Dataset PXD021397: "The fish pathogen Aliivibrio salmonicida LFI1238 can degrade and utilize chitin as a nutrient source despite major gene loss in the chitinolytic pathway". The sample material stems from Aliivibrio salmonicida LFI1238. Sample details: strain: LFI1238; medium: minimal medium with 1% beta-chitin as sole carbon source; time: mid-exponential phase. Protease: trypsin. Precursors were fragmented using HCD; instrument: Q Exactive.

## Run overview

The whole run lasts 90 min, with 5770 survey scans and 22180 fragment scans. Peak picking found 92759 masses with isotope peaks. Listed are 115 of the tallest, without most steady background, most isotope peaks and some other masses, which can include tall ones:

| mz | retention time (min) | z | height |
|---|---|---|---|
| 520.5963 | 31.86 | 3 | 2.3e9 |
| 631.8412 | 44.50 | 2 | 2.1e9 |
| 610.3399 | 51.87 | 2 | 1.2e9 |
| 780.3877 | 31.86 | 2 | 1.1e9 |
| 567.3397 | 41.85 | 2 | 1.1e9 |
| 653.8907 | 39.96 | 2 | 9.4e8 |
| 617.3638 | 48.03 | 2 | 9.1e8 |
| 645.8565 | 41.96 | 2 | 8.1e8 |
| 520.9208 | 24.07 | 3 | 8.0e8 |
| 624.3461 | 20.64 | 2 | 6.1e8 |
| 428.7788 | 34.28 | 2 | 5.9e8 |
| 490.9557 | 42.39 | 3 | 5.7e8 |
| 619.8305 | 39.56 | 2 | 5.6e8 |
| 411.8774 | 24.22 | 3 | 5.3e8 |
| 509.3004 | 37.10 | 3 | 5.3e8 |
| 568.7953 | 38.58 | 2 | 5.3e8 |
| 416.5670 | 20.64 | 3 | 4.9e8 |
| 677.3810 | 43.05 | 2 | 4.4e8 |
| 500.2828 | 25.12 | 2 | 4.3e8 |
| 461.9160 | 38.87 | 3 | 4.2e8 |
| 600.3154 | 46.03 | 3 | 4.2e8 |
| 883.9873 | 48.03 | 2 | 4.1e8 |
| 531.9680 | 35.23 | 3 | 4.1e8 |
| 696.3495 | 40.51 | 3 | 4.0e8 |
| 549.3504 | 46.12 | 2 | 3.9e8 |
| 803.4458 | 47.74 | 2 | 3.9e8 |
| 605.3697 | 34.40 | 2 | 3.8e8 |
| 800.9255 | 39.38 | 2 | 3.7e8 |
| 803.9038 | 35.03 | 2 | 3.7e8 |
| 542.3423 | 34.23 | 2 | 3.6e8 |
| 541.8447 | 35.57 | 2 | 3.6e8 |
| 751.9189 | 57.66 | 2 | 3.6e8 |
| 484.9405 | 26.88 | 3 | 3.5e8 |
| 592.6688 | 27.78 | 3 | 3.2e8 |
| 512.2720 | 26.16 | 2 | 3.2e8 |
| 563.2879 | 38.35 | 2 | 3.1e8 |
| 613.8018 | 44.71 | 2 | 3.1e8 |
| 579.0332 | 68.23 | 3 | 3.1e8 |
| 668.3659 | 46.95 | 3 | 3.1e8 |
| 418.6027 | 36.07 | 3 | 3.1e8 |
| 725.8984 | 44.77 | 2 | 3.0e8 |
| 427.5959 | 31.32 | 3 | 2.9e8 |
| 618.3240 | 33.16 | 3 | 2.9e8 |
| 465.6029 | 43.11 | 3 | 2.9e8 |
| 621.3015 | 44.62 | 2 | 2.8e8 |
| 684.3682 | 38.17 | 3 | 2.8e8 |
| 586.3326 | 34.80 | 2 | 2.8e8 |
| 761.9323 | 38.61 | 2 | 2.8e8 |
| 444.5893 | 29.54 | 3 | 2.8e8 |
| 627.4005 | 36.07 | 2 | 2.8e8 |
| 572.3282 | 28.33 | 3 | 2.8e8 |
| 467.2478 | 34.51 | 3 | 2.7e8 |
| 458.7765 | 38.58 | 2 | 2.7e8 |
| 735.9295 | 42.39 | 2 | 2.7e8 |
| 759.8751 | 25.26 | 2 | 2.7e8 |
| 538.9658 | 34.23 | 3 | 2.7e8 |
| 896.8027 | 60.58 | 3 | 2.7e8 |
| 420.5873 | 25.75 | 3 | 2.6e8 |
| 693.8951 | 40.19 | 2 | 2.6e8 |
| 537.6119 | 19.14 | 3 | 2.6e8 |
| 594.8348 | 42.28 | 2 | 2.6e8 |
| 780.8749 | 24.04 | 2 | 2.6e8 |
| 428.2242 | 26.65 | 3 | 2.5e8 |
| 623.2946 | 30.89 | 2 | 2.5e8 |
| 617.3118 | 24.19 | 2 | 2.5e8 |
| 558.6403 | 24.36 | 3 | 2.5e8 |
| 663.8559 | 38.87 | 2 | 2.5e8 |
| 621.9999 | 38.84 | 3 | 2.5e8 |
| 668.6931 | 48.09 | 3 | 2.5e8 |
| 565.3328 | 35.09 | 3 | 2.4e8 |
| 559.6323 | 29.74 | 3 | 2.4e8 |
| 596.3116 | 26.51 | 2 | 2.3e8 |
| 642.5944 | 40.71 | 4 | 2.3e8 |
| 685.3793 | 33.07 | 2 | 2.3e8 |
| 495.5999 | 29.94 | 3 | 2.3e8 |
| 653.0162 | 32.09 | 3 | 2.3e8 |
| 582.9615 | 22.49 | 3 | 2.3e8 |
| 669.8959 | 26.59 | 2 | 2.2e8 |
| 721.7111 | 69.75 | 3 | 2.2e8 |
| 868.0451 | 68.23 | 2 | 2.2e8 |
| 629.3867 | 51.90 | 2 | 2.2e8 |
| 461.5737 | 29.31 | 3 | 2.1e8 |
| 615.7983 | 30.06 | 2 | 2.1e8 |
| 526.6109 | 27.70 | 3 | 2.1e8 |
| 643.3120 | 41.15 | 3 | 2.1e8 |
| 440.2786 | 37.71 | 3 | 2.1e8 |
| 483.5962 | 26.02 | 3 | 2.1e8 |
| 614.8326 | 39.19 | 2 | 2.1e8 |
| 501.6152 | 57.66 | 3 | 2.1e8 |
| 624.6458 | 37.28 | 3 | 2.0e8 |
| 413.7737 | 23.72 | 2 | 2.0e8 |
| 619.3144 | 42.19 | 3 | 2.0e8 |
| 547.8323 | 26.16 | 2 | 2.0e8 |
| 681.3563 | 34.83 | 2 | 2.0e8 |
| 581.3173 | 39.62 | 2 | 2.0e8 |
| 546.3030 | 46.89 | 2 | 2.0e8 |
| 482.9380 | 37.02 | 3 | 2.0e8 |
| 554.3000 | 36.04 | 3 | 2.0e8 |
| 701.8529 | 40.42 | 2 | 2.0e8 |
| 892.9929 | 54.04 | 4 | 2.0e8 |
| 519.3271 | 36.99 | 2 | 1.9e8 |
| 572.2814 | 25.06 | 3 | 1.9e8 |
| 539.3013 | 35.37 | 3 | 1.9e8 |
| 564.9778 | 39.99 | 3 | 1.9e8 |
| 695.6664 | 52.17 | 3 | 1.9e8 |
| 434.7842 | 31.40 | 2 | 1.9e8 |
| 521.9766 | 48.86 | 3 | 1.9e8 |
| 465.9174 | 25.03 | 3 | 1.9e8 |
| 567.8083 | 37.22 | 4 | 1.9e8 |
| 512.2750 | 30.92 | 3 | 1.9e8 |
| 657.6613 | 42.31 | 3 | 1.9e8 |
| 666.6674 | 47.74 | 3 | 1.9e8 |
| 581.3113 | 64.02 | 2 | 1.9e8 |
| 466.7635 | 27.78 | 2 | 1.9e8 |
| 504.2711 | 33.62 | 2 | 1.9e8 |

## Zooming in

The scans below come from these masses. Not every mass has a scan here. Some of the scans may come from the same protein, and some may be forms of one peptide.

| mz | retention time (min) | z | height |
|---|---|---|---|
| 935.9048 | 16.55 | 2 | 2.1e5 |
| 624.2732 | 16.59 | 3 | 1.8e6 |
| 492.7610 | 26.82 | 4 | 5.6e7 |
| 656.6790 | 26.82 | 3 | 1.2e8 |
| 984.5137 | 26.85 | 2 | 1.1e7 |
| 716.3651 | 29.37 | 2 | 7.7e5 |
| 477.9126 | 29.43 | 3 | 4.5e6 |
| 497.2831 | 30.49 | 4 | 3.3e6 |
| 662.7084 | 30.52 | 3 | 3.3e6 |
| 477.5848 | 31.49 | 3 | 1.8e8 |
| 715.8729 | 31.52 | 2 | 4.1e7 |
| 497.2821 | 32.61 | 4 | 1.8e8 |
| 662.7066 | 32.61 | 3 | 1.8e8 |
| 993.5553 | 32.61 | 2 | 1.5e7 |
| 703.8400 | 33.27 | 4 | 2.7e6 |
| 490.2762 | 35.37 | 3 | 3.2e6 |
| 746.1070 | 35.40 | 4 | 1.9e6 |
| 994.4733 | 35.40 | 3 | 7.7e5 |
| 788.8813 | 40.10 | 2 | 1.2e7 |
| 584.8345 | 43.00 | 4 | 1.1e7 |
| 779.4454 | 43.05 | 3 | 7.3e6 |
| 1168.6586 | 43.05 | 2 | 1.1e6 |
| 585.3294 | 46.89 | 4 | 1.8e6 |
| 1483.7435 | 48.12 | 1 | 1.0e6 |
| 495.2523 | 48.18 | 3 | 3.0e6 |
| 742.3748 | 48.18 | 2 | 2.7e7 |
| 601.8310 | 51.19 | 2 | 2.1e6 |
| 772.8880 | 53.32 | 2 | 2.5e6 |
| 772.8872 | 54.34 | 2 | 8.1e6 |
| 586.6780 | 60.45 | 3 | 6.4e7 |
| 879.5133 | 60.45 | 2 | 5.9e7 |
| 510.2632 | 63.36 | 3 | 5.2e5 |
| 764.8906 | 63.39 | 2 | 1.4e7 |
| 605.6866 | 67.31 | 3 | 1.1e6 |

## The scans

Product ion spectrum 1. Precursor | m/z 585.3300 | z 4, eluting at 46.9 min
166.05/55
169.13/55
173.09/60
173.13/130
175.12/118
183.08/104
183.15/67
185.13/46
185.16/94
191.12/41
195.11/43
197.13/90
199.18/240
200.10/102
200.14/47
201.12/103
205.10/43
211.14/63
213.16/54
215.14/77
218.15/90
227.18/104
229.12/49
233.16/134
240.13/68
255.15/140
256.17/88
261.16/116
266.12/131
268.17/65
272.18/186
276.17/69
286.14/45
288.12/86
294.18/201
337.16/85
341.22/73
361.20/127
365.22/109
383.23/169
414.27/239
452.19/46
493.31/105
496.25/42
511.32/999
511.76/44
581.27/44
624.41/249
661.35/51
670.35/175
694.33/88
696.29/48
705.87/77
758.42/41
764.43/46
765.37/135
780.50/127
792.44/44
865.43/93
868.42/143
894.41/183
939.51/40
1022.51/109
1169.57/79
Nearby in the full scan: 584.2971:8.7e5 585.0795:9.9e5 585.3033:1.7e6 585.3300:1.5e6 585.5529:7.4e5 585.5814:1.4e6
Candidate: AGHAN(+0.98)KVIFLTADAFGVLPPVAK as its M+1 isotope
How sure: 90%
Interpreted peaks: {"y2-H2O": 200.14, "y2-NH3": 201.12, "y2": 218.15, "y5²⁺": 256.17, "b3": 266.12, "internal PVA": 268.17, "internal TAD": 288.12, "internal PPV": 294.18, "b4": 337.16, "internal PPVA": 365.22, "y4": 414.27, "b5": 452.19, "y5": 511.32, "y6": 624.41, "b7-H2O": 661.35, "b13²⁺": 670.35, "b14²⁺": 705.87, "y15-H2O²⁺": 764.43, "y8": 780.50, "b8": 792.44, "b9": 939.51}

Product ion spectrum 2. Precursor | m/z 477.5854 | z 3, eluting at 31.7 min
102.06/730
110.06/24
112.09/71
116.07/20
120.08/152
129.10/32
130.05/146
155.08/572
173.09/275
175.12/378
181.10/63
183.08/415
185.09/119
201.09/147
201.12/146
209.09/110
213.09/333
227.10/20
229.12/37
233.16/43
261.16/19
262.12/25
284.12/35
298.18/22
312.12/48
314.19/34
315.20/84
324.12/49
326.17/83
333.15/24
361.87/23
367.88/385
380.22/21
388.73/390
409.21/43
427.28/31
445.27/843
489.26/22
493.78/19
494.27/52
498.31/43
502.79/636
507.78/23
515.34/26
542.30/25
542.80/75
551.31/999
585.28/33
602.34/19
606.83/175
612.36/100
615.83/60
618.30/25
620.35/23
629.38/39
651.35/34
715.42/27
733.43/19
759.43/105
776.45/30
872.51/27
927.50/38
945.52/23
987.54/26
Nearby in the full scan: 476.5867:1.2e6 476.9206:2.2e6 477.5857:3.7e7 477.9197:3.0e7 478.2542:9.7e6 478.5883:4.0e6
Candidate: EAEPDIFNAIRR
How sure: 99%
Interpreted peaks: {"a1": 102.06, "imm(R-NH3)": 112.09, "imm(F)": 120.08, "a2": 173.09, "y1": 175.12, "b2-H2O": 183.08, "internal PD-CO": 185.09, "b2": 201.09, "internal DI-CO": 201.12, "internal EP-H2O": 209.09, "internal PD": 213.09, "internal EP": 227.10, "internal DI": 229.12, "internal IF-CO": 233.16, "internal IF": 261.16, "internal FN": 262.12, "b3-H2O": 312.12, "y2-NH3": 314.19, "y5²⁺": 315.20, "internal PDI": 326.17, "internal FNA": 333.15, "y9³⁺": 367.88, "y6-NH3²⁺": 380.22, "y6²⁺": 388.73, "y3-NH3": 427.28, "y7²⁺": 445.27, "y8-H2O²⁺": 493.78, "y8-NH3²⁺": 494.27, "y4-NH3": 498.31, "y8²⁺": 502.79, "y4": 515.34, "y9-H2O²⁺": 542.30, "y9-NH3²⁺": 542.80, "y9²⁺": 551.31, "y10-H2O²⁺": 606.83, "y5-NH3": 612.36, "y10²⁺": 615.83, "y5": 629.38, "y11²⁺": 651.35, "y6-NH3": 759.43, "y6": 776.45, "y7-NH3": 872.51, "y8-NH3": 987.54}

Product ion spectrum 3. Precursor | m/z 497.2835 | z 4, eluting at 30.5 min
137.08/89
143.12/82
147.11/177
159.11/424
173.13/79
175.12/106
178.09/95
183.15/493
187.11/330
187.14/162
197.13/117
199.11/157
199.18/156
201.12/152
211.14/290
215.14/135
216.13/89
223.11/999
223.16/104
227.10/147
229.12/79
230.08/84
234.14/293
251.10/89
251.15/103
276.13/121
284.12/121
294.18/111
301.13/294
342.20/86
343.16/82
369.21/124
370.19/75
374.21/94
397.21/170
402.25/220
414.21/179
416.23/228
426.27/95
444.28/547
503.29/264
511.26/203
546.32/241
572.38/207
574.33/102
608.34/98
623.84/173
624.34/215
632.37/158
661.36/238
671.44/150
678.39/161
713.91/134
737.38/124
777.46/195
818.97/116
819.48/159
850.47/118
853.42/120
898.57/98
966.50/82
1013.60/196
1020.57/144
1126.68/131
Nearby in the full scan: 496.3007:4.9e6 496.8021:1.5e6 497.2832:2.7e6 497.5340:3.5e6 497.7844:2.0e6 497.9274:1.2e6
Candidate: VSYPIYHIDNIVKPISK
How sure: 99%
Interpreted peaks: {"y1": 147.11, "a2": 159.11, "b2": 187.11, "y2-H2O": 216.13, "y2": 234.14, "internal IDN": 343.16, "internal YPI": 374.21, "internal IYH": 414.21, "y4-H2O": 426.27, "y4": 444.28, "internal PIYH": 511.26, "y14³⁺": 546.32, "y5": 572.38, "y11²⁺": 632.37, "y6": 671.44, "y12²⁺": 713.91, "y14²⁺": 818.97, "y14²⁺+i": 819.48, "y8": 898.57, "y9": 1013.60, "y10": 1126.68}

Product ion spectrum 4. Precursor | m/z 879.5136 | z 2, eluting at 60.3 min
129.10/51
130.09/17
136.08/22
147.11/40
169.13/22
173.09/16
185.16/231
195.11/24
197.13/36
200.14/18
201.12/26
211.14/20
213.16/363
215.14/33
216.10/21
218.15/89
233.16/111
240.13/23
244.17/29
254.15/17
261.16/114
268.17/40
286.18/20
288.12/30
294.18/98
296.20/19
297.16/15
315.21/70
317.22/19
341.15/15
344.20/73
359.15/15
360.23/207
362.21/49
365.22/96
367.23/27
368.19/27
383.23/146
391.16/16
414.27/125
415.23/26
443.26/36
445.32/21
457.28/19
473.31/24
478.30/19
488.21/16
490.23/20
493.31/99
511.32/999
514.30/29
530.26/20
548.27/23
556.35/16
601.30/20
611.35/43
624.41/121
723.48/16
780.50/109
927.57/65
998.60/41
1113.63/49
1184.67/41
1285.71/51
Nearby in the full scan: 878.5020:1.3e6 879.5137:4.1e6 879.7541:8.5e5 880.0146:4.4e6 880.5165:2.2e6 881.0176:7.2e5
Candidate: VIFLTADAFGVLPPVAK
How sure: 99%
Interpreted peaks: {"y1-H2O": 129.10, "y1-NH3": 130.09, "y1": 147.11, "internal PV-CO": 169.13, "internal TA": 173.09, "a2": 185.16, "internal PP": 195.11, "internal PV": 197.13, "y2-H2O": 200.14, "y2-NH3": 201.12, "internal LP": 211.14, "b2": 213.16, "internal LT": 215.14, "y2": 218.15, "internal IF-CO": 233.16, "internal IF": 261.16, "internal PVA": 268.17, "internal LTA": 286.18, "internal TAD": 288.12, "internal PPV": 294.18, "y3": 317.22, "internal FLT-H2O": 344.20, "internal TADA": 359.15, "b3": 360.23, "internal FLT": 362.21, "internal PPVA": 365.22, "internal GVLP": 367.23, "internal DAFG": 391.16, "y4": 414.27, "a4": 445.32, "b4": 473.31, "y5": 511.32, "b5-H2O": 556.35, "y6": 624.41, "y7": 723.48, "y8": 780.50, "y9": 927.57, "y10": 998.60, "y11": 1113.63, "y12": 1184.67, "y13": 1285.71}

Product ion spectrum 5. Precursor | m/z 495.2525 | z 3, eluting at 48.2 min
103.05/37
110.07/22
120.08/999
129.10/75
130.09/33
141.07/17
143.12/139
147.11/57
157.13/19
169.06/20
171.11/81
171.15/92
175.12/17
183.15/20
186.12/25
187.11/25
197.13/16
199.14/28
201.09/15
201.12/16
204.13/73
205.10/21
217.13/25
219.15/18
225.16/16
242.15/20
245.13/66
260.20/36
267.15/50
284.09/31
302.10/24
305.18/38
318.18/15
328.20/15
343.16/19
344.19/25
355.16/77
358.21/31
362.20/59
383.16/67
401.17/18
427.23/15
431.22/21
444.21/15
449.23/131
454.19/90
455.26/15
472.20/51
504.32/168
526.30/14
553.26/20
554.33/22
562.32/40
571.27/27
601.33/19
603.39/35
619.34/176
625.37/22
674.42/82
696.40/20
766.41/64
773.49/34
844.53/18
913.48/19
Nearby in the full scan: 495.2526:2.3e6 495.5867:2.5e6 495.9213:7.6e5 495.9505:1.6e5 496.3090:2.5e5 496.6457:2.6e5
Candidate: EGDVAVFFGLSGTGK
How sure: 99%
Interpreted peaks: {"imm(F)": 120.08, "y1-H2O": 129.10, "y1-NH3": 130.09, "internal VA-CO": 143.12, "y1": 147.11, "b2-H2O": 169.06, "internal VA": 171.11, "y2-H2O": 186.12, "y2-NH3": 187.11, "internal LS": 201.12, "y2": 204.13, "internal FG": 205.10, "b3-H2O": 284.09, "b3": 302.10, "y3": 305.18, "internal AVF": 318.18, "internal GDVA": 343.16, "y4-H2O": 344.19, "y4": 362.20, "b4-H2O": 383.16, "b4": 401.17, "y5-H2O": 431.22, "a5": 444.21, "y5": 449.23, "b5-H2O": 454.19, "b5": 472.20, "b6-H2O": 553.26, "y6": 562.32, "b6": 571.27, "y7-H2O": 601.33, "y7": 619.34, "y8": 766.41, "y9": 913.48}

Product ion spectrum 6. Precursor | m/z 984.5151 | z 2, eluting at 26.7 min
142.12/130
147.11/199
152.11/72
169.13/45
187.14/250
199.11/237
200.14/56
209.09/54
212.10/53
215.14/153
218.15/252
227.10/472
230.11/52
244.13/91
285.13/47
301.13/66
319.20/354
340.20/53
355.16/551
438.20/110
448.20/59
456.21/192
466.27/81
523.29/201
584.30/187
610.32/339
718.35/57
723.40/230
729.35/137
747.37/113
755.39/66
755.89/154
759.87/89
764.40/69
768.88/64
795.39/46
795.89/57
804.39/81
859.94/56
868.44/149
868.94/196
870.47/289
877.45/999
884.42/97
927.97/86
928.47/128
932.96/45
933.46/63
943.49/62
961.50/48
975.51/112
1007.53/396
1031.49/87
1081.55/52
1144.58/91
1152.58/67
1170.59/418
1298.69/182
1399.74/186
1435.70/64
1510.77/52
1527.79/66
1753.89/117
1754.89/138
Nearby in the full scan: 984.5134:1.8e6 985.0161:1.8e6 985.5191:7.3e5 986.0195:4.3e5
Candidate: LTPEQTKYHFLSGFTAK
How sure: 99%
Interpreted peaks: {"y1": 147.11, "a2": 187.14, "internal TP": 199.11, "y2-H2O": 200.14, "internal PE-H2O": 209.09, "internal QT-H2O": 212.10, "b2": 215.14, "y2": 218.15, "internal PE": 227.10, "internal QT": 230.11, "internal HF": 285.13, "internal YH": 301.13, "y3": 319.20, "internal PEQ": 355.16, "internal YHF": 448.20, "internal TPEQ": 456.21, "y4": 466.27, "y5": 523.29, "internal PEQTK": 584.30, "y6": 610.32, "y7": 723.40, "internal PEQTKY": 747.37, "y13-H2O²⁺": 755.39, "y13-NH3²⁺": 755.89, "y13²⁺": 764.40, "y15-H2O²⁺": 868.44, "y15-NH3²⁺": 868.94, "y8": 870.47, "y15²⁺": 877.45, "y16²⁺": 927.97, "y16²⁺+i": 928.47, "b8-H2O": 943.49, "b8": 961.50, "p-H2O²⁺": 975.51, "y9": 1007.53, "y10-H2O": 1152.58, "y10": 1170.59, "y11": 1298.69, "y12": 1399.74, "y13-NH3": 1510.77, "y13": 1527.79, "y15": 1753.89, "y15+i": 1754.89}

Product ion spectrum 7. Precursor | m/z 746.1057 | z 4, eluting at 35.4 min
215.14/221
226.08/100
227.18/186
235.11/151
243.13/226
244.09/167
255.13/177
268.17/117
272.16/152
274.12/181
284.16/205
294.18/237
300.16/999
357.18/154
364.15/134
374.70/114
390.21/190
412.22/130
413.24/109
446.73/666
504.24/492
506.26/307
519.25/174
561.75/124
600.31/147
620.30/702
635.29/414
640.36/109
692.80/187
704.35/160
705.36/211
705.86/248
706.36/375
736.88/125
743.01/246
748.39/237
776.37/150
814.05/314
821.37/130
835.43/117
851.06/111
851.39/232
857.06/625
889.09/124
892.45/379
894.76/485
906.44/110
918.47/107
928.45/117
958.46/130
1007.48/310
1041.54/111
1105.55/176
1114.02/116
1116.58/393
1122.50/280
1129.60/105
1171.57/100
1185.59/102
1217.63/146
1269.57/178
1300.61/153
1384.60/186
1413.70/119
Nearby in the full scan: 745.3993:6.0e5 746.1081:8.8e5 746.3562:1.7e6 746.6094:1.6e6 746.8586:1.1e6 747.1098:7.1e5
Candidate: DALLENVTVRNDGSIDFDDGSKTENTR
How sure: 99%
Interpreted peaks: {"internal LE-CO": 215.14, "internal EN-H2O": 226.08, "internal LL": 227.18, "internal LE": 243.13, "internal EN": 244.09, "a3": 272.16, "b3": 300.16, "internal LEN": 357.18, "y6²⁺": 374.70, "y3": 390.21, "b4": 413.24, "y8²⁺": 446.73, "y9²⁺": 504.24, "y4": 519.25, "y10²⁺": 561.75, "y5": 620.30, "y11²⁺": 635.29, "y12²⁺": 692.80, "y20³⁺": 743.01, "y6": 748.39, "y22³⁺": 814.05, "y15²⁺": 821.37, "y7": 835.43, "y23³⁺": 857.06, "y8": 892.45, "y24³⁺": 894.76, "y9": 1007.48, "y20²⁺": 1114.02, "y10": 1122.50, "y11": 1269.57, "y12": 1384.60}

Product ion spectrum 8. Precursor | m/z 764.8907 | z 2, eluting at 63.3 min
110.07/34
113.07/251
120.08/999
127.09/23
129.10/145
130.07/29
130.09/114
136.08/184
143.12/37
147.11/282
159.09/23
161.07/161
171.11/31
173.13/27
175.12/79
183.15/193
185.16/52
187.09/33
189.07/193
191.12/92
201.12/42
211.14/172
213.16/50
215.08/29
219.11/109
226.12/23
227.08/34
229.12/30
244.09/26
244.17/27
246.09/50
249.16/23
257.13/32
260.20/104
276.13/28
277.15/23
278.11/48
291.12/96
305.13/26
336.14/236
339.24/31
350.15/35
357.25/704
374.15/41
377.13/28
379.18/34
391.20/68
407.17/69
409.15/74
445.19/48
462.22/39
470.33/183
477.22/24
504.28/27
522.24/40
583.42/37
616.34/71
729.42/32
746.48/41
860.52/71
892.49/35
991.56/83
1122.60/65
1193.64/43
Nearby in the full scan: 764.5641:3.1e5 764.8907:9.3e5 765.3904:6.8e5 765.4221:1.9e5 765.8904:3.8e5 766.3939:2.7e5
Candidate: GMFAMMNYLLPLK
How sure: 99%
Interpreted peaks: {"imm(F)": 120.08, "y1-H2O": 129.10, "y1-NH3": 130.09, "imm(Y)": 136.08, "y1": 147.11, "a2": 161.07, "internal LP-CO": 183.15, "b2": 189.07, "internal FA-CO": 191.12, "internal LP": 211.14, "internal FA": 219.11, "internal MN": 246.09, "internal YL-CO": 249.16, "y2": 260.20, "internal YL": 277.15, "internal NY": 278.11, "b3": 336.14, "y3-H2O": 339.24, "internal MFA": 350.15, "y3": 357.25, "internal MMN": 377.13, "a4": 379.18, "internal NYL": 391.20, "b4": 407.17, "internal MNY": 409.15, "y4": 470.33, "internal NYLL": 504.28, "internal MNYL": 522.24, "y5": 583.42, "y6": 746.48, "y7": 860.52, "y8": 991.56, "y9": 1122.60, "y10": 1193.64}

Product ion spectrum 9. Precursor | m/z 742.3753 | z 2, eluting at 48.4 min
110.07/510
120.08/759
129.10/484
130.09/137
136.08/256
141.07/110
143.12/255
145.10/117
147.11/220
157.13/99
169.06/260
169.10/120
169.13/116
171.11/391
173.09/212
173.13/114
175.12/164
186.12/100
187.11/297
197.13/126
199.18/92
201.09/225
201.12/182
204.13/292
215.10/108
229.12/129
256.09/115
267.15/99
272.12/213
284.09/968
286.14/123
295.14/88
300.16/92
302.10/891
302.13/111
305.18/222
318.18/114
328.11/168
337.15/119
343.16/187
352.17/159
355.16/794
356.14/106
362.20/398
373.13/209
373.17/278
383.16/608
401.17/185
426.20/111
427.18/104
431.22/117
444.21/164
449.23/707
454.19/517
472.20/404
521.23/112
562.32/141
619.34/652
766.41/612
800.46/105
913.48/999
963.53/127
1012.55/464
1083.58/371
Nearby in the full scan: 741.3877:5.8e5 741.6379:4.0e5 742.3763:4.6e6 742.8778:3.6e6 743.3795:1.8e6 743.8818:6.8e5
Same neutral mass as scan 5, at another charge and at about the same time. Shared peaks include that scan's y2, y3, y4, y5, y6, y7, y8 and y9.
Candidate: EGDVAVFFGLSGTGK
How sure: 99%
Interpreted peaks: {"imm(F)": 120.08, "y1-H2O": 129.10, "y1-NH3": 130.09, "internal VA-CO": 143.12, "y1": 147.11, "b2-H2O": 169.06, "internal VA": 171.11, "internal LS-CO": 173.13, "y2-H2O": 186.12, "y2-NH3": 187.11, "internal LS": 201.12, "y2": 204.13, "internal DV": 215.10, "internal FF-CO": 267.15, "internal GDV": 272.12, "b3-H2O": 284.09, "internal DVA": 286.14, "internal FF": 295.14, "b3": 302.10, "y3": 305.18, "internal AVF": 318.18, "internal GDVA": 343.16, "internal FFG": 352.17, "y4": 362.20, "a4": 373.17, "b4-H2O": 383.16, "b4": 401.17, "y5-H2O": 431.22, "a5": 444.21, "y5": 449.23, "b5-H2O": 454.19, "b5": 472.20, "y6": 562.32, "y7": 619.34, "y8": 766.41, "y9": 913.48, "y10": 1012.55, "y11": 1083.58}

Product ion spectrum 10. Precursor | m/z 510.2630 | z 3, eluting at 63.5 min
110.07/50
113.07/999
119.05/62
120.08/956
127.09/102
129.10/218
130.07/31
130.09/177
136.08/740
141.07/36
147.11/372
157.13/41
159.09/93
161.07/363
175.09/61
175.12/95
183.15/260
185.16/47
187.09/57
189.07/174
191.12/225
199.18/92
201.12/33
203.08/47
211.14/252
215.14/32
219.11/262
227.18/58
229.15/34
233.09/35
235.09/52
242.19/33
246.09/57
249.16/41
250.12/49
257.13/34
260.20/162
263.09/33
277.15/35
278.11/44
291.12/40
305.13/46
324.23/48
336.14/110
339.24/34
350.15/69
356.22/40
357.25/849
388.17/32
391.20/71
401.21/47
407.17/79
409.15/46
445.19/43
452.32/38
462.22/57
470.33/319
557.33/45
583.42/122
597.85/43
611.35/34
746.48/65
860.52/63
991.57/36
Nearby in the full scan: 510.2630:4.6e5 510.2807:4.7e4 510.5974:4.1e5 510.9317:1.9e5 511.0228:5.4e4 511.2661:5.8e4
Same neutral mass as scan 8, at another charge and at about the same time. Shared peaks include scan 8's y1, y2, y3, y4, y5, y6, y7 and y8.
Candidate: GMFAMMNYLLPLK
How sure: 99%
Interpreted peaks: {"imm(F)": 120.08, "y1-H2O": 129.10, "y1-NH3": 130.09, "imm(Y)": 136.08, "y1": 147.11, "a2": 161.07, "internal AM-CO": 175.09, "internal LP-CO": 183.15, "b2": 189.07, "internal FA-CO": 191.12, "internal LL-CO": 199.18, "internal AM": 203.08, "internal LP": 211.14, "internal FA": 219.11, "internal LL": 227.18, "internal MM-CO": 235.09, "y2-H2O": 242.19, "internal MN": 246.09, "internal YL-CO": 249.16, "internal NY-CO": 250.12, "y2": 260.20, "internal MM": 263.09, "internal YL": 277.15, "internal NY": 278.11, "internal LLP": 324.23, "b3": 336.14, "y3-H2O": 339.24, "internal MFA": 350.15, "y3": 357.25, "internal NYL": 391.20, "b4": 407.17, "internal MNY": 409.15, "y4-H2O": 452.32, "y4": 470.33, "y5": 583.42, "y6": 746.48, "y7": 860.52, "y8": 991.57}

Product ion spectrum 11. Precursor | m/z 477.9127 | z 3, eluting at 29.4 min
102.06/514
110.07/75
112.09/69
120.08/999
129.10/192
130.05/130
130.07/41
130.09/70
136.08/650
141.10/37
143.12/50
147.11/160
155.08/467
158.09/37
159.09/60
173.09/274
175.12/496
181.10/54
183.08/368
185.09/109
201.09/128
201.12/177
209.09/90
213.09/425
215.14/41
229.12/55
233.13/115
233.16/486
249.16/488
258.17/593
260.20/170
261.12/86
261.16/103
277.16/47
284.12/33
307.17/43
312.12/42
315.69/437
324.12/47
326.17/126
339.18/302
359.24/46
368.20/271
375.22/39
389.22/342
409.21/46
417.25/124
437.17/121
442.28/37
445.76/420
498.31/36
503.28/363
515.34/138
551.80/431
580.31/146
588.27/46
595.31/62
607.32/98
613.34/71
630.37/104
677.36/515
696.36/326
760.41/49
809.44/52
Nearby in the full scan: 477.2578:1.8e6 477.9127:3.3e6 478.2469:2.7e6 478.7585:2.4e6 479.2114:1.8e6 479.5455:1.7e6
Relative to scan 2, this peptide measures about 0.98 Da heavier. Shared peaks include scan 2's b2, y1 and y4. Moved by the same mass, divided by the ion's charge: scan 2's y5 to 630.37, y5²⁺ to 315.69, y6²⁺ to 389.22, y7²⁺ to 445.76, y8²⁺ to 503.28.
Candidate: EAEPDIFN(+0.98)AIRR
How sure: 99%
Interpreted peaks: {"a1": 102.06, "imm(R-NH3)": 112.09, "imm(F)": 120.08, "y1-NH3": 158.09, "a2": 173.09, "y1": 175.12, "b2-H2O": 183.08, "internal PD-CO": 185.09, "b2": 201.09, "internal DI-CO": 201.12, "internal PD": 213.09, "internal DI": 229.12, "internal IF-CO": 233.16, "y4²⁺": 258.17, "internal IF": 261.16, "y5-NH3²⁺": 307.17, "b3-H2O": 312.12, "y5²⁺": 315.69, "internal PDI": 326.17, "y9³⁺": 368.20, "y6²⁺": 389.22, "y7²⁺": 445.76, "y4-NH3": 498.31, "y8²⁺": 503.28, "y4": 515.34, "y9²⁺": 551.80, "internal PDIFN(+0.98)": 588.27, "y10-H2O²⁺": 607.32, "y5-NH3": 613.34, "y5": 630.37, "y6-NH3": 760.41}

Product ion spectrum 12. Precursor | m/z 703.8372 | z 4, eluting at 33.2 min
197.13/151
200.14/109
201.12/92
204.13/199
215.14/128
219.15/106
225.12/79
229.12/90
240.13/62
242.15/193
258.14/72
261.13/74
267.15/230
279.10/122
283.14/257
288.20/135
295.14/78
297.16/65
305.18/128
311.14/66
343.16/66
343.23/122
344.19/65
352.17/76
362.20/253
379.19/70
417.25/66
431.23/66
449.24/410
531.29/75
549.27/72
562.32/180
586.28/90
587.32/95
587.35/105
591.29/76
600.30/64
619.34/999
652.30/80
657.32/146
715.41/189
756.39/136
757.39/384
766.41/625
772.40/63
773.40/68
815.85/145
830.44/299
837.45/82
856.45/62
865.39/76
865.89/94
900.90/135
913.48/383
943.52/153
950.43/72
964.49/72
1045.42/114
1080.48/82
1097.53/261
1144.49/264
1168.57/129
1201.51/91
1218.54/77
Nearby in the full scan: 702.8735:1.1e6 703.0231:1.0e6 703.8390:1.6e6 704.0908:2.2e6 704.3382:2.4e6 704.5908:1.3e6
Relative to scan 9, the neutral mass is about 1328.58 Da heavier. The peaks in common include that scan's y2, y3, y4, y5, y6, y7, y8 and y9.
Candidate: GIASM(+15.99)HC(+57.02)SANVGKEGDVAVFFGLSGTGK
How sure: 90%
Interpreted peaks: {"internal LS": 201.12, "y2": 204.13, "y5²⁺": 225.12, "internal KE-H2O": 240.13, "b3": 242.15, "internal KE": 258.14, "internal FF-CO": 267.15, "internal FF": 295.14, "y3": 305.18, "internal GDVA": 343.16, "y4-H2O": 344.19, "internal FFG": 352.17, "y4": 362.20, "internal VAVF": 417.25, "y5-H2O": 431.23, "y5": 449.24, "y6": 562.32, "y7": 619.34, "y8": 766.41, "b16²⁺": 815.85, "b17²⁺": 865.39, "b17²⁺+i": 865.89, "b18²⁺": 900.90, "y9": 913.48, "b19²⁺": 950.43, "b10": 1045.42, "b11-CH4SO": 1080.48, "b11": 1144.49, "b12": 1201.51}

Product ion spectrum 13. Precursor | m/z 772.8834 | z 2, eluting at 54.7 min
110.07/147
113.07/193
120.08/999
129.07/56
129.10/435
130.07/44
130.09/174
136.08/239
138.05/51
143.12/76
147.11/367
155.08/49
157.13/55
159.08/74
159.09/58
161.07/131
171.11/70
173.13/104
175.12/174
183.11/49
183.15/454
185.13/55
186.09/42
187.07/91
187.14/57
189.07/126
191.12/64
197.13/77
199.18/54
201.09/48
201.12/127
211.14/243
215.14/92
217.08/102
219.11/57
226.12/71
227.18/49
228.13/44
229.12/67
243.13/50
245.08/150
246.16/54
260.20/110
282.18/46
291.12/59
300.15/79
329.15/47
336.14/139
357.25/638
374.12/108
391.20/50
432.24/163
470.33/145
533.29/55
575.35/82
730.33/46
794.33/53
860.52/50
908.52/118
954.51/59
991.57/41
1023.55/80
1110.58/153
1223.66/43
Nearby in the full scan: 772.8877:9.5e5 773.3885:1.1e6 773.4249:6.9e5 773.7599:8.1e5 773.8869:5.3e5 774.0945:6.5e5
Against scan 10, the neutral mass is about 15.99 Da heavier. Recurring here: that scan's b2, b3, y1, y2, y3, y4, y7 and y8.
Candidate: GMFAM(+15.99)MNYLLPLK
How sure: 85%
Other contenders: GMFAMM(+15.99)NYLLPLK, 5%
Positional isomers that this scan does not fully resolve.
Interpreted peaks for the first candidate: {"imm(F)": 120.08, "y1-H2O": 129.10, "y1-NH3": 130.09, "imm(Y)": 136.08, "y1": 147.11, "a2": 161.07, "b2": 189.07, "y2": 260.20, "b3": 336.14, "y3": 357.25, "internal NYL": 391.20, "y4": 470.33, "y7": 860.52, "y8": 991.57}

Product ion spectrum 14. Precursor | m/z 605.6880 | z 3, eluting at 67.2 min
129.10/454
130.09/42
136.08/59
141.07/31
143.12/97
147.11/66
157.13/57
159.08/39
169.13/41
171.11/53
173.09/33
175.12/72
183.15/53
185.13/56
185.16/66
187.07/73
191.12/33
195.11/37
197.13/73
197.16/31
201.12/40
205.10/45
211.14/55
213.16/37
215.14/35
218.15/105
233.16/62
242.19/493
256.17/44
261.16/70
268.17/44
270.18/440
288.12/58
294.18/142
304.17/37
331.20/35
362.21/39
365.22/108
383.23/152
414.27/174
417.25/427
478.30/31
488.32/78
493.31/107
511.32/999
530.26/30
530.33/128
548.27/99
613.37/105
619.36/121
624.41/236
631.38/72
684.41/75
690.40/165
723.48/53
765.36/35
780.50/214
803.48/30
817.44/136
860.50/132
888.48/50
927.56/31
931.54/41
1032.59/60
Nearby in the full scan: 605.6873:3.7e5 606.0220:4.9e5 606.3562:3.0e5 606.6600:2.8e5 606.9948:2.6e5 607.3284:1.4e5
Compared with scan 4, the neutral mass is about 57.03 Da heavier. The peaks in common include that scan's y1, y2, y4, y5, y6, y7, y8 and y9. Shifted by that mass: scan 4's b2 to 270.18, b3 to 417.25, b4 to 530.33.
Candidate: (+57.02)-VIFLTADAFGVLPPVAK
How sure: 75%
Interpreted peaks: {"a1": 129.10, "y1-NH3": 130.09, "internal VA-CO": 143.12, "y1": 147.11, "internal AD-CO": 159.08, "internal PV-CO": 169.13, "internal VA": 171.11, "internal TA": 173.09, "internal LP-CO": 183.15, "internal VL-CO": 185.16, "internal AD": 187.07, "internal PP": 195.11, "internal PV": 197.13, "y2-NH3": 201.12, "internal FG": 205.10, "internal LP": 211.14, "internal VL": 213.16, "internal LT": 215.14, "y2": 218.15, "internal IF-CO": 233.16, "a2": 242.19, "y5²⁺": 256.17, "internal IF": 261.16, "internal PVA": 268.17, "b2": 270.18, "internal TAD": 288.12, "internal PPV": 294.18, "internal FGV": 304.17, "internal FLT": 362.21, "internal PPVA": 365.22, "y4": 414.27, "b3": 417.25, "y5": 511.32, "b4": 530.33, "b5-H2O": 613.37, "y6": 624.41, "b5": 631.38, "b6-H2O": 684.41, "y7": 723.48, "y8": 780.50, "b7": 817.44, "b8": 888.48, "y9": 927.56}

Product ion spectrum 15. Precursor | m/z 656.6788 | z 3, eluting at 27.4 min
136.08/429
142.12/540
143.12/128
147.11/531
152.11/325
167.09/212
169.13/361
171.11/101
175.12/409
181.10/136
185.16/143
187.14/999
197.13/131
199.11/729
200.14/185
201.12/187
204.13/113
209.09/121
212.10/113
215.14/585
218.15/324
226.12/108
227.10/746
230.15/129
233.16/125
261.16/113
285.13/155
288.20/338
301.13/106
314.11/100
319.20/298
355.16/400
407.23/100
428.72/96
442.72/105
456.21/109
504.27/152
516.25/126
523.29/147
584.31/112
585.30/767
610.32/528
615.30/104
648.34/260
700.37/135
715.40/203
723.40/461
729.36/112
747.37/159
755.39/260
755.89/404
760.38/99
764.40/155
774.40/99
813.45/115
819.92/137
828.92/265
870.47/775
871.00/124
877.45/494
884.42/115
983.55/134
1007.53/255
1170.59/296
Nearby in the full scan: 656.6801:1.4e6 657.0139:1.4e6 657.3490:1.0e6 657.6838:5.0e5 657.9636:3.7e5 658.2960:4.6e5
Same neutral mass as scan 6, in a different charge state. Recurring here: that scan's y5, y6, y7, y8, y9, y10, y13²⁺ and y15²⁺.
Candidate: LTPEQTKYHFLSGFTAK
How sure: 99%
Interpreted peaks: {"imm(Y)": 136.08, "y1": 147.11, "internal TP-CO": 171.11, "internal TP-H2O": 181.10, "a2": 187.14, "b2-H2O": 197.13, "internal TP": 199.11, "y2-H2O": 200.14, "y2-NH3": 201.12, "internal PE-H2O": 209.09, "b2": 215.14, "y2": 218.15, "internal PE": 227.10, "internal TK": 230.15, "internal HF": 285.13, "internal YH": 301.13, "y3": 319.20, "internal PEQ": 355.16, "internal TPEQ": 456.21, "y9²⁺": 504.27, "y5": 523.29, "internal PEQTK": 584.31, "y15³⁺": 585.30, "y6": 610.32, "y12²⁺": 700.37, "y7": 723.40, "internal PEQTKY": 747.37, "y13-H2O²⁺": 755.39, "y13-NH3²⁺": 755.89, "y13²⁺": 764.40, "y14-H2O²⁺": 819.92, "y14²⁺": 828.92, "y8": 870.47, "y15²⁺": 877.45, "y9": 1007.53, "y10": 1170.59}

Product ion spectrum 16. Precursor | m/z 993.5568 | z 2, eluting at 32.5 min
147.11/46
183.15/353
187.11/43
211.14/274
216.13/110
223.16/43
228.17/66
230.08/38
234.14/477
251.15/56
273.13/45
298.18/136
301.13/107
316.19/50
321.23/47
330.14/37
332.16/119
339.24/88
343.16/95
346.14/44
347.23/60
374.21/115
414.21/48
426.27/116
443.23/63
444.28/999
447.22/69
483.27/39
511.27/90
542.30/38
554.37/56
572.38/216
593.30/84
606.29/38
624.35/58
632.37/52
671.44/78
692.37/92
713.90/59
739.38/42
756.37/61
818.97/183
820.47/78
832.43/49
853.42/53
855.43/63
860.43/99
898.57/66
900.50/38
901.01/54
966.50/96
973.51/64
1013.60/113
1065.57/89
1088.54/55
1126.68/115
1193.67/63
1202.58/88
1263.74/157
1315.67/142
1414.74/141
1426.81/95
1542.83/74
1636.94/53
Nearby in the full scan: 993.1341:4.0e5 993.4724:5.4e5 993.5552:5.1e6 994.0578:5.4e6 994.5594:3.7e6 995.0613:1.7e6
Same neutral mass as scan 3, at another charge, but 2 min later. The peaks in common include that scan's y5, y6, y8, y9, y10, y11²⁺, y12²⁺ and y14²⁺.
Candidate: VSYPIYHIDNIVKPISK
How sure: 99%
Interpreted peaks: {"y1": 147.11, "internal PI-CO": 183.15, "b2": 187.11, "internal PI": 211.14, "y2-H2O": 216.13, "internal HI-CO": 223.16, "internal VK": 228.17, "internal DN": 230.08, "y2": 234.14, "internal HI": 251.15, "internal YH-CO": 273.13, "internal PIS": 298.18, "internal YH": 301.13, "b3-H2O": 332.16, "internal KPI": 339.24, "internal IDN": 343.16, "y3": 347.23, "internal YPI": 374.21, "internal IYH": 414.21, "y4-H2O": 426.27, "y4": 444.28, "b4": 447.22, "internal PIYH": 511.27, "b5-H2O": 542.30, "y5-H2O": 554.37, "y5": 572.38, "internal PIYHI": 624.35, "y11²⁺": 632.37, "y6": 671.44, "y12²⁺": 713.90, "internal PIYHID": 739.38, "y14²⁺": 818.97, "a7": 832.43, "b7": 860.43, "y8": 898.57, "y15²⁺": 900.50, "y15²⁺+i": 901.01, "b8": 973.51, "y9": 1013.60, "b9": 1088.54, "y10": 1126.68, "b10": 1202.58, "y11": 1263.74, "b11": 1315.67, "b12": 1414.74, "y12": 1426.81, "b13": 1542.83, "y14": 1636.94}

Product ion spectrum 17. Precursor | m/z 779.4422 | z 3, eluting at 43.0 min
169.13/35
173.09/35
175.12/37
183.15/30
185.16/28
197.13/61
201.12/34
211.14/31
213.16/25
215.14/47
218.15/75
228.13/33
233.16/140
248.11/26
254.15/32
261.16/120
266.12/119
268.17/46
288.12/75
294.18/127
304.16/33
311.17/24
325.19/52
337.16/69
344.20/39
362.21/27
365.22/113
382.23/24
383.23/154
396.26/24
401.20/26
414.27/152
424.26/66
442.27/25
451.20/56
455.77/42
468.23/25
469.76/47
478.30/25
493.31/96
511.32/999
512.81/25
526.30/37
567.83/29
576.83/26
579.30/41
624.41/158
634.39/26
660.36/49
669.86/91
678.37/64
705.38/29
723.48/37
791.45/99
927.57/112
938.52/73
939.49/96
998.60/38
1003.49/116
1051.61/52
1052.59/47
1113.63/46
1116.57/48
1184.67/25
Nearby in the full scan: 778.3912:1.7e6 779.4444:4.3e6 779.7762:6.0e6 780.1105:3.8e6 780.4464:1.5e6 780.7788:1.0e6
Against scan 4, the neutral mass is about 578.29 Da heavier. The peaks in common include that scan's y4, y5, y6, y7, y9, y10, y11 and y12. Shifted by that mass: scan 4's b2 to 791.45 (b8 here), b3 to 938.52 (b9 here), b4 to 1051.61 (b10 here).
Candidate: AGHANKVIFLTADAFGVLPPVAK
How sure: 99%
Interpreted peaks: {"internal PV-CO": 169.13, "internal TA": 173.09, "internal LP-CO": 183.15, "internal VI-CO": 185.16, "internal PV": 197.13, "y2-NH3": 201.12, "internal LP": 211.14, "internal VI": 213.16, "internal LT": 215.14, "y2": 218.15, "internal IF-CO": 233.16, "b3-H2O": 248.11, "internal IF": 261.16, "b3": 266.12, "internal PVA": 268.17, "internal TAD": 288.12, "internal PPV": 294.18, "internal FGV": 304.16, "b4": 337.16, "internal FLT-H2O": 344.20, "internal FLT": 362.21, "internal PPVA": 365.22, "y4-H2O": 396.26, "y4": 414.27, "b5": 451.20, "b9²⁺": 469.76, "y5": 511.32, "b10²⁺": 526.30, "b11-H2O²⁺": 567.83, "b11²⁺": 576.83, "b6": 579.30, "y6": 624.41, "b7-H2O": 660.36, "b13²⁺": 669.86, "b7": 678.37, "b14²⁺": 705.38, "y7": 723.48, "b8": 791.45, "y9": 927.57, "b9": 938.52, "y10": 998.60, "b10": 1051.61, "y11": 1113.63, "y12": 1184.67}

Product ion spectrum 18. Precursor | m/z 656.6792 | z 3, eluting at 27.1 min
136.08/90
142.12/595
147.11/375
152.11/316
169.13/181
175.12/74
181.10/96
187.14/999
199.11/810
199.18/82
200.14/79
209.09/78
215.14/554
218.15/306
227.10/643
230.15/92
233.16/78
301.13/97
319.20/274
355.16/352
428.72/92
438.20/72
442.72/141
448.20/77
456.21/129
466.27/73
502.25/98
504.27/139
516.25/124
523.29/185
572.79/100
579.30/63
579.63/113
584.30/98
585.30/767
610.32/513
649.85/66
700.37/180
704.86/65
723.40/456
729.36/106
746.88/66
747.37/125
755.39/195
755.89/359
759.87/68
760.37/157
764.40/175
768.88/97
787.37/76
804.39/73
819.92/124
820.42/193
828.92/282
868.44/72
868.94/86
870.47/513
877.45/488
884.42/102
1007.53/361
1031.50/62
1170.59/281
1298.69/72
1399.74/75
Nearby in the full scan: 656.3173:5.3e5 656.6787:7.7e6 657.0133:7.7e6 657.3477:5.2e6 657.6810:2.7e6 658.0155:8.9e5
Same neutral mass as scan 6, at another charge and at about the same time. The peaks in common include that scan's y7, y8, y9, y10, y11, y12, y13²⁺ and y15²⁺.
Candidate: LTPEQTKYHFLSGFTAK
How sure: 99%
Interpreted peaks: {"imm(Y)": 136.08, "y1": 147.11, "internal TP-H2O": 181.10, "a2": 187.14, "internal TP": 199.11, "y2-H2O": 200.14, "internal PE-H2O": 209.09, "b2": 215.14, "y2": 218.15, "internal PE": 227.10, "internal TK": 230.15, "internal YH": 301.13, "y3": 319.20, "internal PEQ": 355.16, "internal YHF": 448.20, "internal TPEQ": 456.21, "y4": 466.27, "y9²⁺": 504.27, "y5": 523.29, "internal PEQTK": 584.30, "y15³⁺": 585.30, "y6": 610.32, "y11²⁺": 649.85, "y12²⁺": 700.37, "y7": 723.40, "internal PEQTKY": 747.37, "y13-H2O²⁺": 755.39, "y13-NH3²⁺": 755.89, "y13²⁺": 764.40, "y14-H2O²⁺": 819.92, "y14-H2O²⁺+i": 820.42, "y14²⁺": 828.92, "y15-H2O²⁺": 868.44, "y15-NH3²⁺": 868.94, "y8": 870.47, "y15²⁺": 877.45, "y9": 1007.53, "y10": 1170.59, "y11": 1298.69, "y12": 1399.74}

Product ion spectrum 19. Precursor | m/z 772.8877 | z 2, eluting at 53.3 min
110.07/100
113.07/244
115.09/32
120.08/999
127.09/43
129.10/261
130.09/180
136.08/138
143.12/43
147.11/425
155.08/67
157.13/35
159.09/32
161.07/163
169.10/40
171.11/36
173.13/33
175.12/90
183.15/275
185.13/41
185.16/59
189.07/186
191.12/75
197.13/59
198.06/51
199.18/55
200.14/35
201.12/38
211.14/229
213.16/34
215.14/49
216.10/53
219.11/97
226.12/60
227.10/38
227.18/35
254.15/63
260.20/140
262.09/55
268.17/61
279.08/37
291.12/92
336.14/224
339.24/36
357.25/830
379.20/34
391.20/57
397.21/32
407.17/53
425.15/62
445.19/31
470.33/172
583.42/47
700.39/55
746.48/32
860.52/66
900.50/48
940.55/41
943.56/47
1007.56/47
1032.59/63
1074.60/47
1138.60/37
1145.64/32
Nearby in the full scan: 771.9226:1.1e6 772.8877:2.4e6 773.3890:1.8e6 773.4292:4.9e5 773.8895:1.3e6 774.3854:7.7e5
Same precursor as scan 13. A modification may sit on another residue here, which would move the fragments between the two sites. The peaks in common include that scan's b2, b3, y1, y2, y3, y4 and y7.
Candidate: GMFAMM(+15.99)NYLLPLK
How sure: 98%
Interpreted peaks: {"imm(F)": 120.08, "y1-H2O": 129.10, "y1-NH3": 130.09, "imm(Y)": 136.08, "y1": 147.11, "a2": 161.07, "internal LP-CO": 183.15, "b2": 189.07, "internal FA-CO": 191.12, "internal LL-CO": 199.18, "internal LP": 211.14, "internal FA": 219.11, "internal LL": 227.18, "y2": 260.20, "internal M(+15.99)N": 262.09, "internal MM(+15.99)": 279.08, "b3": 336.14, "y3-H2O": 339.24, "y3": 357.25, "internal NYL": 391.20, "b4": 407.17, "internal M(+15.99)NY": 425.15, "y4": 470.33, "y5": 583.42, "y6": 746.48, "y7": 860.52, "y8-CH4SO": 943.56, "y8": 1007.56, "y9-CH4SO": 1074.60, "y9": 1138.60, "y10-CH4SO": 1145.64}

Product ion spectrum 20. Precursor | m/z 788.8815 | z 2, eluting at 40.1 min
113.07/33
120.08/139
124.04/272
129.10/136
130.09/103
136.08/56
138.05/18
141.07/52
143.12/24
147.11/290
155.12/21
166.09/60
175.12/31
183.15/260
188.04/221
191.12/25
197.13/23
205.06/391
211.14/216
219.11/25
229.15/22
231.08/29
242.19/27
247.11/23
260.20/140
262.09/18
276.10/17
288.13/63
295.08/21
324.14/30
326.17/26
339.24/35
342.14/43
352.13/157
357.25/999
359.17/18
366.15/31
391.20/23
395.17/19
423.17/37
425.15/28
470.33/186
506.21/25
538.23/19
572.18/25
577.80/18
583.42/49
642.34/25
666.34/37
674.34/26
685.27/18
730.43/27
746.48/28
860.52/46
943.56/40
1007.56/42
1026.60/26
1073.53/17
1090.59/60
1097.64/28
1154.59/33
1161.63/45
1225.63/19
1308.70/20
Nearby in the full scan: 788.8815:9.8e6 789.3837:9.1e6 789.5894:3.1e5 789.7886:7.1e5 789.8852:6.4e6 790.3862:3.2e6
Against scan 19, the neutral mass is about 31.99 Da heavier. Shared peaks include that scan's y1, y2, y3, y4, y5, y6 and y7.
Candidate: GM(+15.99)FAMM(+31.99)NYLLPLK
How sure: 55%
Other contenders: GM(+15.99)FAM(+31.99)MNYLLPLK, 30%
Positional isomers that this scan does not fully resolve.
Interpreted peaks for the first candidate: {"imm(F)": 120.08, "y1-H2O": 129.10, "y1-NH3": 130.09, "imm(Y)": 136.08, "b2-CH4SO": 141.07, "y1": 147.11, "internal LP-CO": 183.15, "internal FA-CO": 191.12, "b2": 205.06, "internal LP": 211.14, "internal FA": 219.11, "y2-H2O": 242.19, "y2": 260.20, "b3-CH4SO": 288.13, "internal MM(+31.99)": 295.08, "a3": 324.14, "y3-H2O": 339.24, "b3": 352.13, "y3": 357.25, "b4-CH4SO": 359.17, "internal M(+15.99)FA": 366.15, "internal NYL": 391.20, "a4": 395.17, "b4": 423.17, "y4": 470.33, "internal MM(+31.99)NY": 572.18, "y9²⁺": 577.80, "y5": 583.42, "y6": 746.48, "y7": 860.52, "y9": 1154.59, "y10": 1225.63}

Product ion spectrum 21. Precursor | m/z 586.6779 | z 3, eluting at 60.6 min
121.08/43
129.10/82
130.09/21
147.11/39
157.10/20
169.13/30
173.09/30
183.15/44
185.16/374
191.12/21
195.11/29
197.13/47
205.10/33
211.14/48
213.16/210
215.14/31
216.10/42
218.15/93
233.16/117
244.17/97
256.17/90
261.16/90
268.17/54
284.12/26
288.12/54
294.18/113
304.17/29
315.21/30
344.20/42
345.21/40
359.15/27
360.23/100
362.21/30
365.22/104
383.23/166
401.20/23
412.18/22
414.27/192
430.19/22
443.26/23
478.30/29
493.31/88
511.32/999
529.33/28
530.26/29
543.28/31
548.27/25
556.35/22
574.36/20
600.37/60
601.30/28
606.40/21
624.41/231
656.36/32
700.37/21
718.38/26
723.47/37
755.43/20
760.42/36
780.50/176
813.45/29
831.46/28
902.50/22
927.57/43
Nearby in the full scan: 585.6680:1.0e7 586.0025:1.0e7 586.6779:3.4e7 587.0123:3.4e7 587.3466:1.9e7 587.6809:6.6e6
The same neutral mass as scan 4, in a different charge state and at about the same time. The peaks in common include scan 4's y1, y2, y4, y5, y6, y7, y8 and y9.
Candidate: VIFLTADAFGVLPPVAK
How sure: 99%
Interpreted peaks: {"y1-H2O": 129.10, "y1-NH3": 130.09, "y1": 147.11, "internal GV": 157.10, "internal PV-CO": 169.13, "internal TA": 173.09, "internal LP-CO": 183.15, "a2": 185.16, "internal PP": 195.11, "internal PV": 197.13, "internal FG": 205.10, "internal LP": 211.14, "b2": 213.16, "internal LT": 215.14, "y2": 218.15, "internal IF-CO": 233.16, "y5²⁺": 256.17, "internal IF": 261.16, "internal PVA": 268.17, "internal TAD": 288.12, "internal PPV": 294.18, "internal FGV": 304.17, "internal FLT-H2O": 344.20, "internal TADA": 359.15, "b3": 360.23, "internal FLT": 362.21, "internal PPVA": 365.22, "internal LTAD": 401.20, "y4": 414.27, "y5": 511.32, "b5-H2O": 556.35, "b5": 574.36, "y6": 624.41, "y7": 723.47, "b7": 760.42, "y8": 780.50, "b8-H2O": 813.45, "b8": 831.46, "y9": 927.57}
Apparently also in the isolation window: SGAVDLIVVDSVAALTPK/3 at m/z 585.67, with b3 216.10, y2 244.17, y3 345.21, b5 430.19, y5 529.33, b6 543.28, y6 600.37, b7 656.36, b8 755.43

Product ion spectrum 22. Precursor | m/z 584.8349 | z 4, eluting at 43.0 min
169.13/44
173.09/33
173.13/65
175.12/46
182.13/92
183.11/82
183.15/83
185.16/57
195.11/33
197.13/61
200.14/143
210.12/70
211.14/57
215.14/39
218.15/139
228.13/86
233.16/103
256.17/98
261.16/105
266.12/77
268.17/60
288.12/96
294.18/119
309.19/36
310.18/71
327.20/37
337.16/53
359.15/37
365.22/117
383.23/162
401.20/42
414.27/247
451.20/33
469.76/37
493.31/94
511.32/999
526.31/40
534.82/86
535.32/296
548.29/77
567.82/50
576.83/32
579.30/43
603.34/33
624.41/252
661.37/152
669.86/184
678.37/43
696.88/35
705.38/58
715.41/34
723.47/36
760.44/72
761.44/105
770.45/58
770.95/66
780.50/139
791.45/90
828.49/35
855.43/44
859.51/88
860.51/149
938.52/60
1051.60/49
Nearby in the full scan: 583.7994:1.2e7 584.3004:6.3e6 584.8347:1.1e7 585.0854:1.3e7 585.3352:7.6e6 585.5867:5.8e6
Same neutral mass as scan 17, at another charge and at about the same time. Shared peaks include that scan's b11²⁺, b13²⁺, b14²⁺, y2, y4, y5, y6 and y7.
Candidate: AGHANKVIFLTADAFGVLPPVAK
How sure: 99%
Interpreted peaks: {"internal PV-CO": 169.13, "internal TA": 173.09, "internal LP-CO": 183.15, "internal PP": 195.11, "internal PV": 197.13, "y2-H2O": 200.14, "internal LP": 211.14, "internal LT": 215.14, "y2": 218.15, "internal IF-CO": 233.16, "y5²⁺": 256.17, "internal IF": 261.16, "b3": 266.12, "internal PVA": 268.17, "internal TAD": 288.12, "internal PPV": 294.18, "b4": 337.16, "internal TADA": 359.15, "internal PPVA": 365.22, "internal LTAD": 401.20, "y4": 414.27, "b5": 451.20, "b9²⁺": 469.76, "y5": 511.32, "b10²⁺": 526.31, "b11-H2O²⁺": 567.82, "b11²⁺": 576.83, "b6": 579.30, "b12-H2O²⁺": 603.34, "y6": 624.41, "b13²⁺": 669.86, "b7": 678.37, "b14²⁺": 705.38, "y7": 723.47, "y8": 780.50, "b8": 791.45, "b9": 938.52, "b10": 1051.60}

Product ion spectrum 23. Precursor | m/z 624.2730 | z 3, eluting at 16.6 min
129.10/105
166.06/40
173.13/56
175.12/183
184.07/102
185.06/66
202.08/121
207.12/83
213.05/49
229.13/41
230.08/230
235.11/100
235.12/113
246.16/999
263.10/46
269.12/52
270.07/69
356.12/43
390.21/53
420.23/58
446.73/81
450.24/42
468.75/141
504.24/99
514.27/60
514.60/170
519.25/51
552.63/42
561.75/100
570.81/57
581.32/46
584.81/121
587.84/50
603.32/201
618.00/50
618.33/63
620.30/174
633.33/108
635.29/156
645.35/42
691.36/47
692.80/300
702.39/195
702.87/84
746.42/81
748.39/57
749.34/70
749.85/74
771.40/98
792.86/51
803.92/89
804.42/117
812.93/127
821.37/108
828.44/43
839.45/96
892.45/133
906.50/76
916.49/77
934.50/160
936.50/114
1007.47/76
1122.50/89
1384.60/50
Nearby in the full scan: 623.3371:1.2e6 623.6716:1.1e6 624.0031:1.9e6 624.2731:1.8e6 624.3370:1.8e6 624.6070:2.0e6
Against scan 7, the neutral mass is about 1110.60 Da lighter. Shared peaks include scan 7's y9, y9²⁺, y10, y10²⁺, y11²⁺, y12, y12²⁺ and y15²⁺.
Candidate: NDGSIDFDDGSKTENTR
How sure: 99%
Interpreted peaks: {"y1": 175.12, "a2": 202.08, "b2-NH3": 213.05, "b2": 230.08, "b3-NH3": 270.07, "b4-H2O": 356.12, "y3": 390.21, "y8²⁺": 446.73, "y9²⁺": 504.24, "y4": 519.25, "y10²⁺": 561.75, "y5": 620.30, "y11²⁺": 635.29, "y12²⁺": 692.80, "y6": 748.39, "y13²⁺": 749.34, "y13²⁺+i": 749.85, "y14²⁺": 792.86, "y15²⁺": 821.37, "y8": 892.45, "y9": 1007.47, "y10": 1122.50, "y12": 1384.60}
Apparently also in the isolation window: ERFTVLTSPHVNKDAR/3 at m/z 624.01, with y2 246.16, y5 603.32, b5 633.33, y6 702.39, b6 746.42, y7 839.45, b8 934.50, y8 936.50

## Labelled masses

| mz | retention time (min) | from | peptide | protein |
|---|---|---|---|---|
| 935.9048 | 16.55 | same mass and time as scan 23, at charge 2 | NDGSIDFDDGSKTENTR | pckA |
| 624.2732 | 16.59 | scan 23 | NDGSIDFDDGSKTENTR | pckA |
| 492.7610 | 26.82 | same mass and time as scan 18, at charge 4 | LTPEQTKYHFLSGFTAK | pckA |
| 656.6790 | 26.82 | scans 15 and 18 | LTPEQTKYHFLSGFTAK | pckA |
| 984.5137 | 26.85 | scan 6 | LTPEQTKYHFLSGFTAK | pckA |
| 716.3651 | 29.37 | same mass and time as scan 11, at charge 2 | EAEPDIFN(+0.98)AIRR | pckA |
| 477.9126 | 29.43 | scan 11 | EAEPDIFN(+0.98)AIRR | pckA |
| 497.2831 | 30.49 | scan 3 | VSYPIYHIDNIVKPISK | pckA |
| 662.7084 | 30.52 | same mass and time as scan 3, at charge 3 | VSYPIYHIDNIVKPISK | pckA |
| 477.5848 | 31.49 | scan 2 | EAEPDIFNAIRR | pckA |
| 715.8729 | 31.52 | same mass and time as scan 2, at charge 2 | EAEPDIFNAIRR | pckA |
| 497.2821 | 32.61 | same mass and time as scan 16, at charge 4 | VSYPIYHIDNIVKPISK | pckA |
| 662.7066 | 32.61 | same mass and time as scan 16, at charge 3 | VSYPIYHIDNIVKPISK | pckA |
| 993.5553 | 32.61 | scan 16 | VSYPIYHIDNIVKPISK | pckA |
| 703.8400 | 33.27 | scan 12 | GIASM(+15.99)HC(+57.02)SANVGKEGDVAVFFGLSGTGK | pckA |
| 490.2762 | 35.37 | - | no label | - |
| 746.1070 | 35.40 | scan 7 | DALLENVTVRNDGSIDFDDGSKTENTR | pckA |
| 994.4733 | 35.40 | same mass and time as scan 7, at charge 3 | DALLENVTVRNDGSIDFDDGSKTENTR | pckA |
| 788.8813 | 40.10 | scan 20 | GM(+15.99)FAMM(+31.99)NYLLPLK (site uncertain) | pckA |
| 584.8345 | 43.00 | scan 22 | AGHANKVIFLTADAFGVLPPVAK | pckA |
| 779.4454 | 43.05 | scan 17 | AGHANKVIFLTADAFGVLPPVAK | pckA |
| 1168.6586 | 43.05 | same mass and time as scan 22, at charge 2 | AGHANKVIFLTADAFGVLPPVAK | pckA |
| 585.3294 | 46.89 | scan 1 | AGHAN(+0.98)KVIFLTADAFGVLPPVAK as its M+1 isotope | pckA |
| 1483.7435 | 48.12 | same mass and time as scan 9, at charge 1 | EGDVAVFFGLSGTGK | pckA |
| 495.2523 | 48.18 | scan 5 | EGDVAVFFGLSGTGK | pckA |
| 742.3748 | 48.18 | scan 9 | EGDVAVFFGLSGTGK | pckA |
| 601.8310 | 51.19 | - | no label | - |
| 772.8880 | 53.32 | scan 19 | GMFAMM(+15.99)NYLLPLK | pckA |
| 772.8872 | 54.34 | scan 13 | GMFAM(+15.99)MNYLLPLK (site uncertain) | pckA |
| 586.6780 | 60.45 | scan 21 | VIFLTADAFGVLPPVAK | pckA |
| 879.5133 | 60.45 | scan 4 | VIFLTADAFGVLPPVAK | pckA |
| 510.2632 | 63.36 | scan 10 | GMFAMMNYLLPLK | pckA |
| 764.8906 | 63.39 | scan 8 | GMFAMMNYLLPLK | pckA |
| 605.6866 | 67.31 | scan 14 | (+57.02)-VIFLTADAFGVLPPVAK (uncertain) | pckA, if the peptide is right |

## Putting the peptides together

- Scans 1, 2, 3, 4, 5, 6, 7, 8, 9, 10, 11, 12, 13, 15, 16, 17, 18, 19, 20, 21, 22 and 23: 10 peptides of Phosphoenolpyruvate carboxykinase (ATP) (pckA, B6EGP7). These scans cover residues 214-254 and 295-390 of its 541 residues. Scan 14 may belong here too.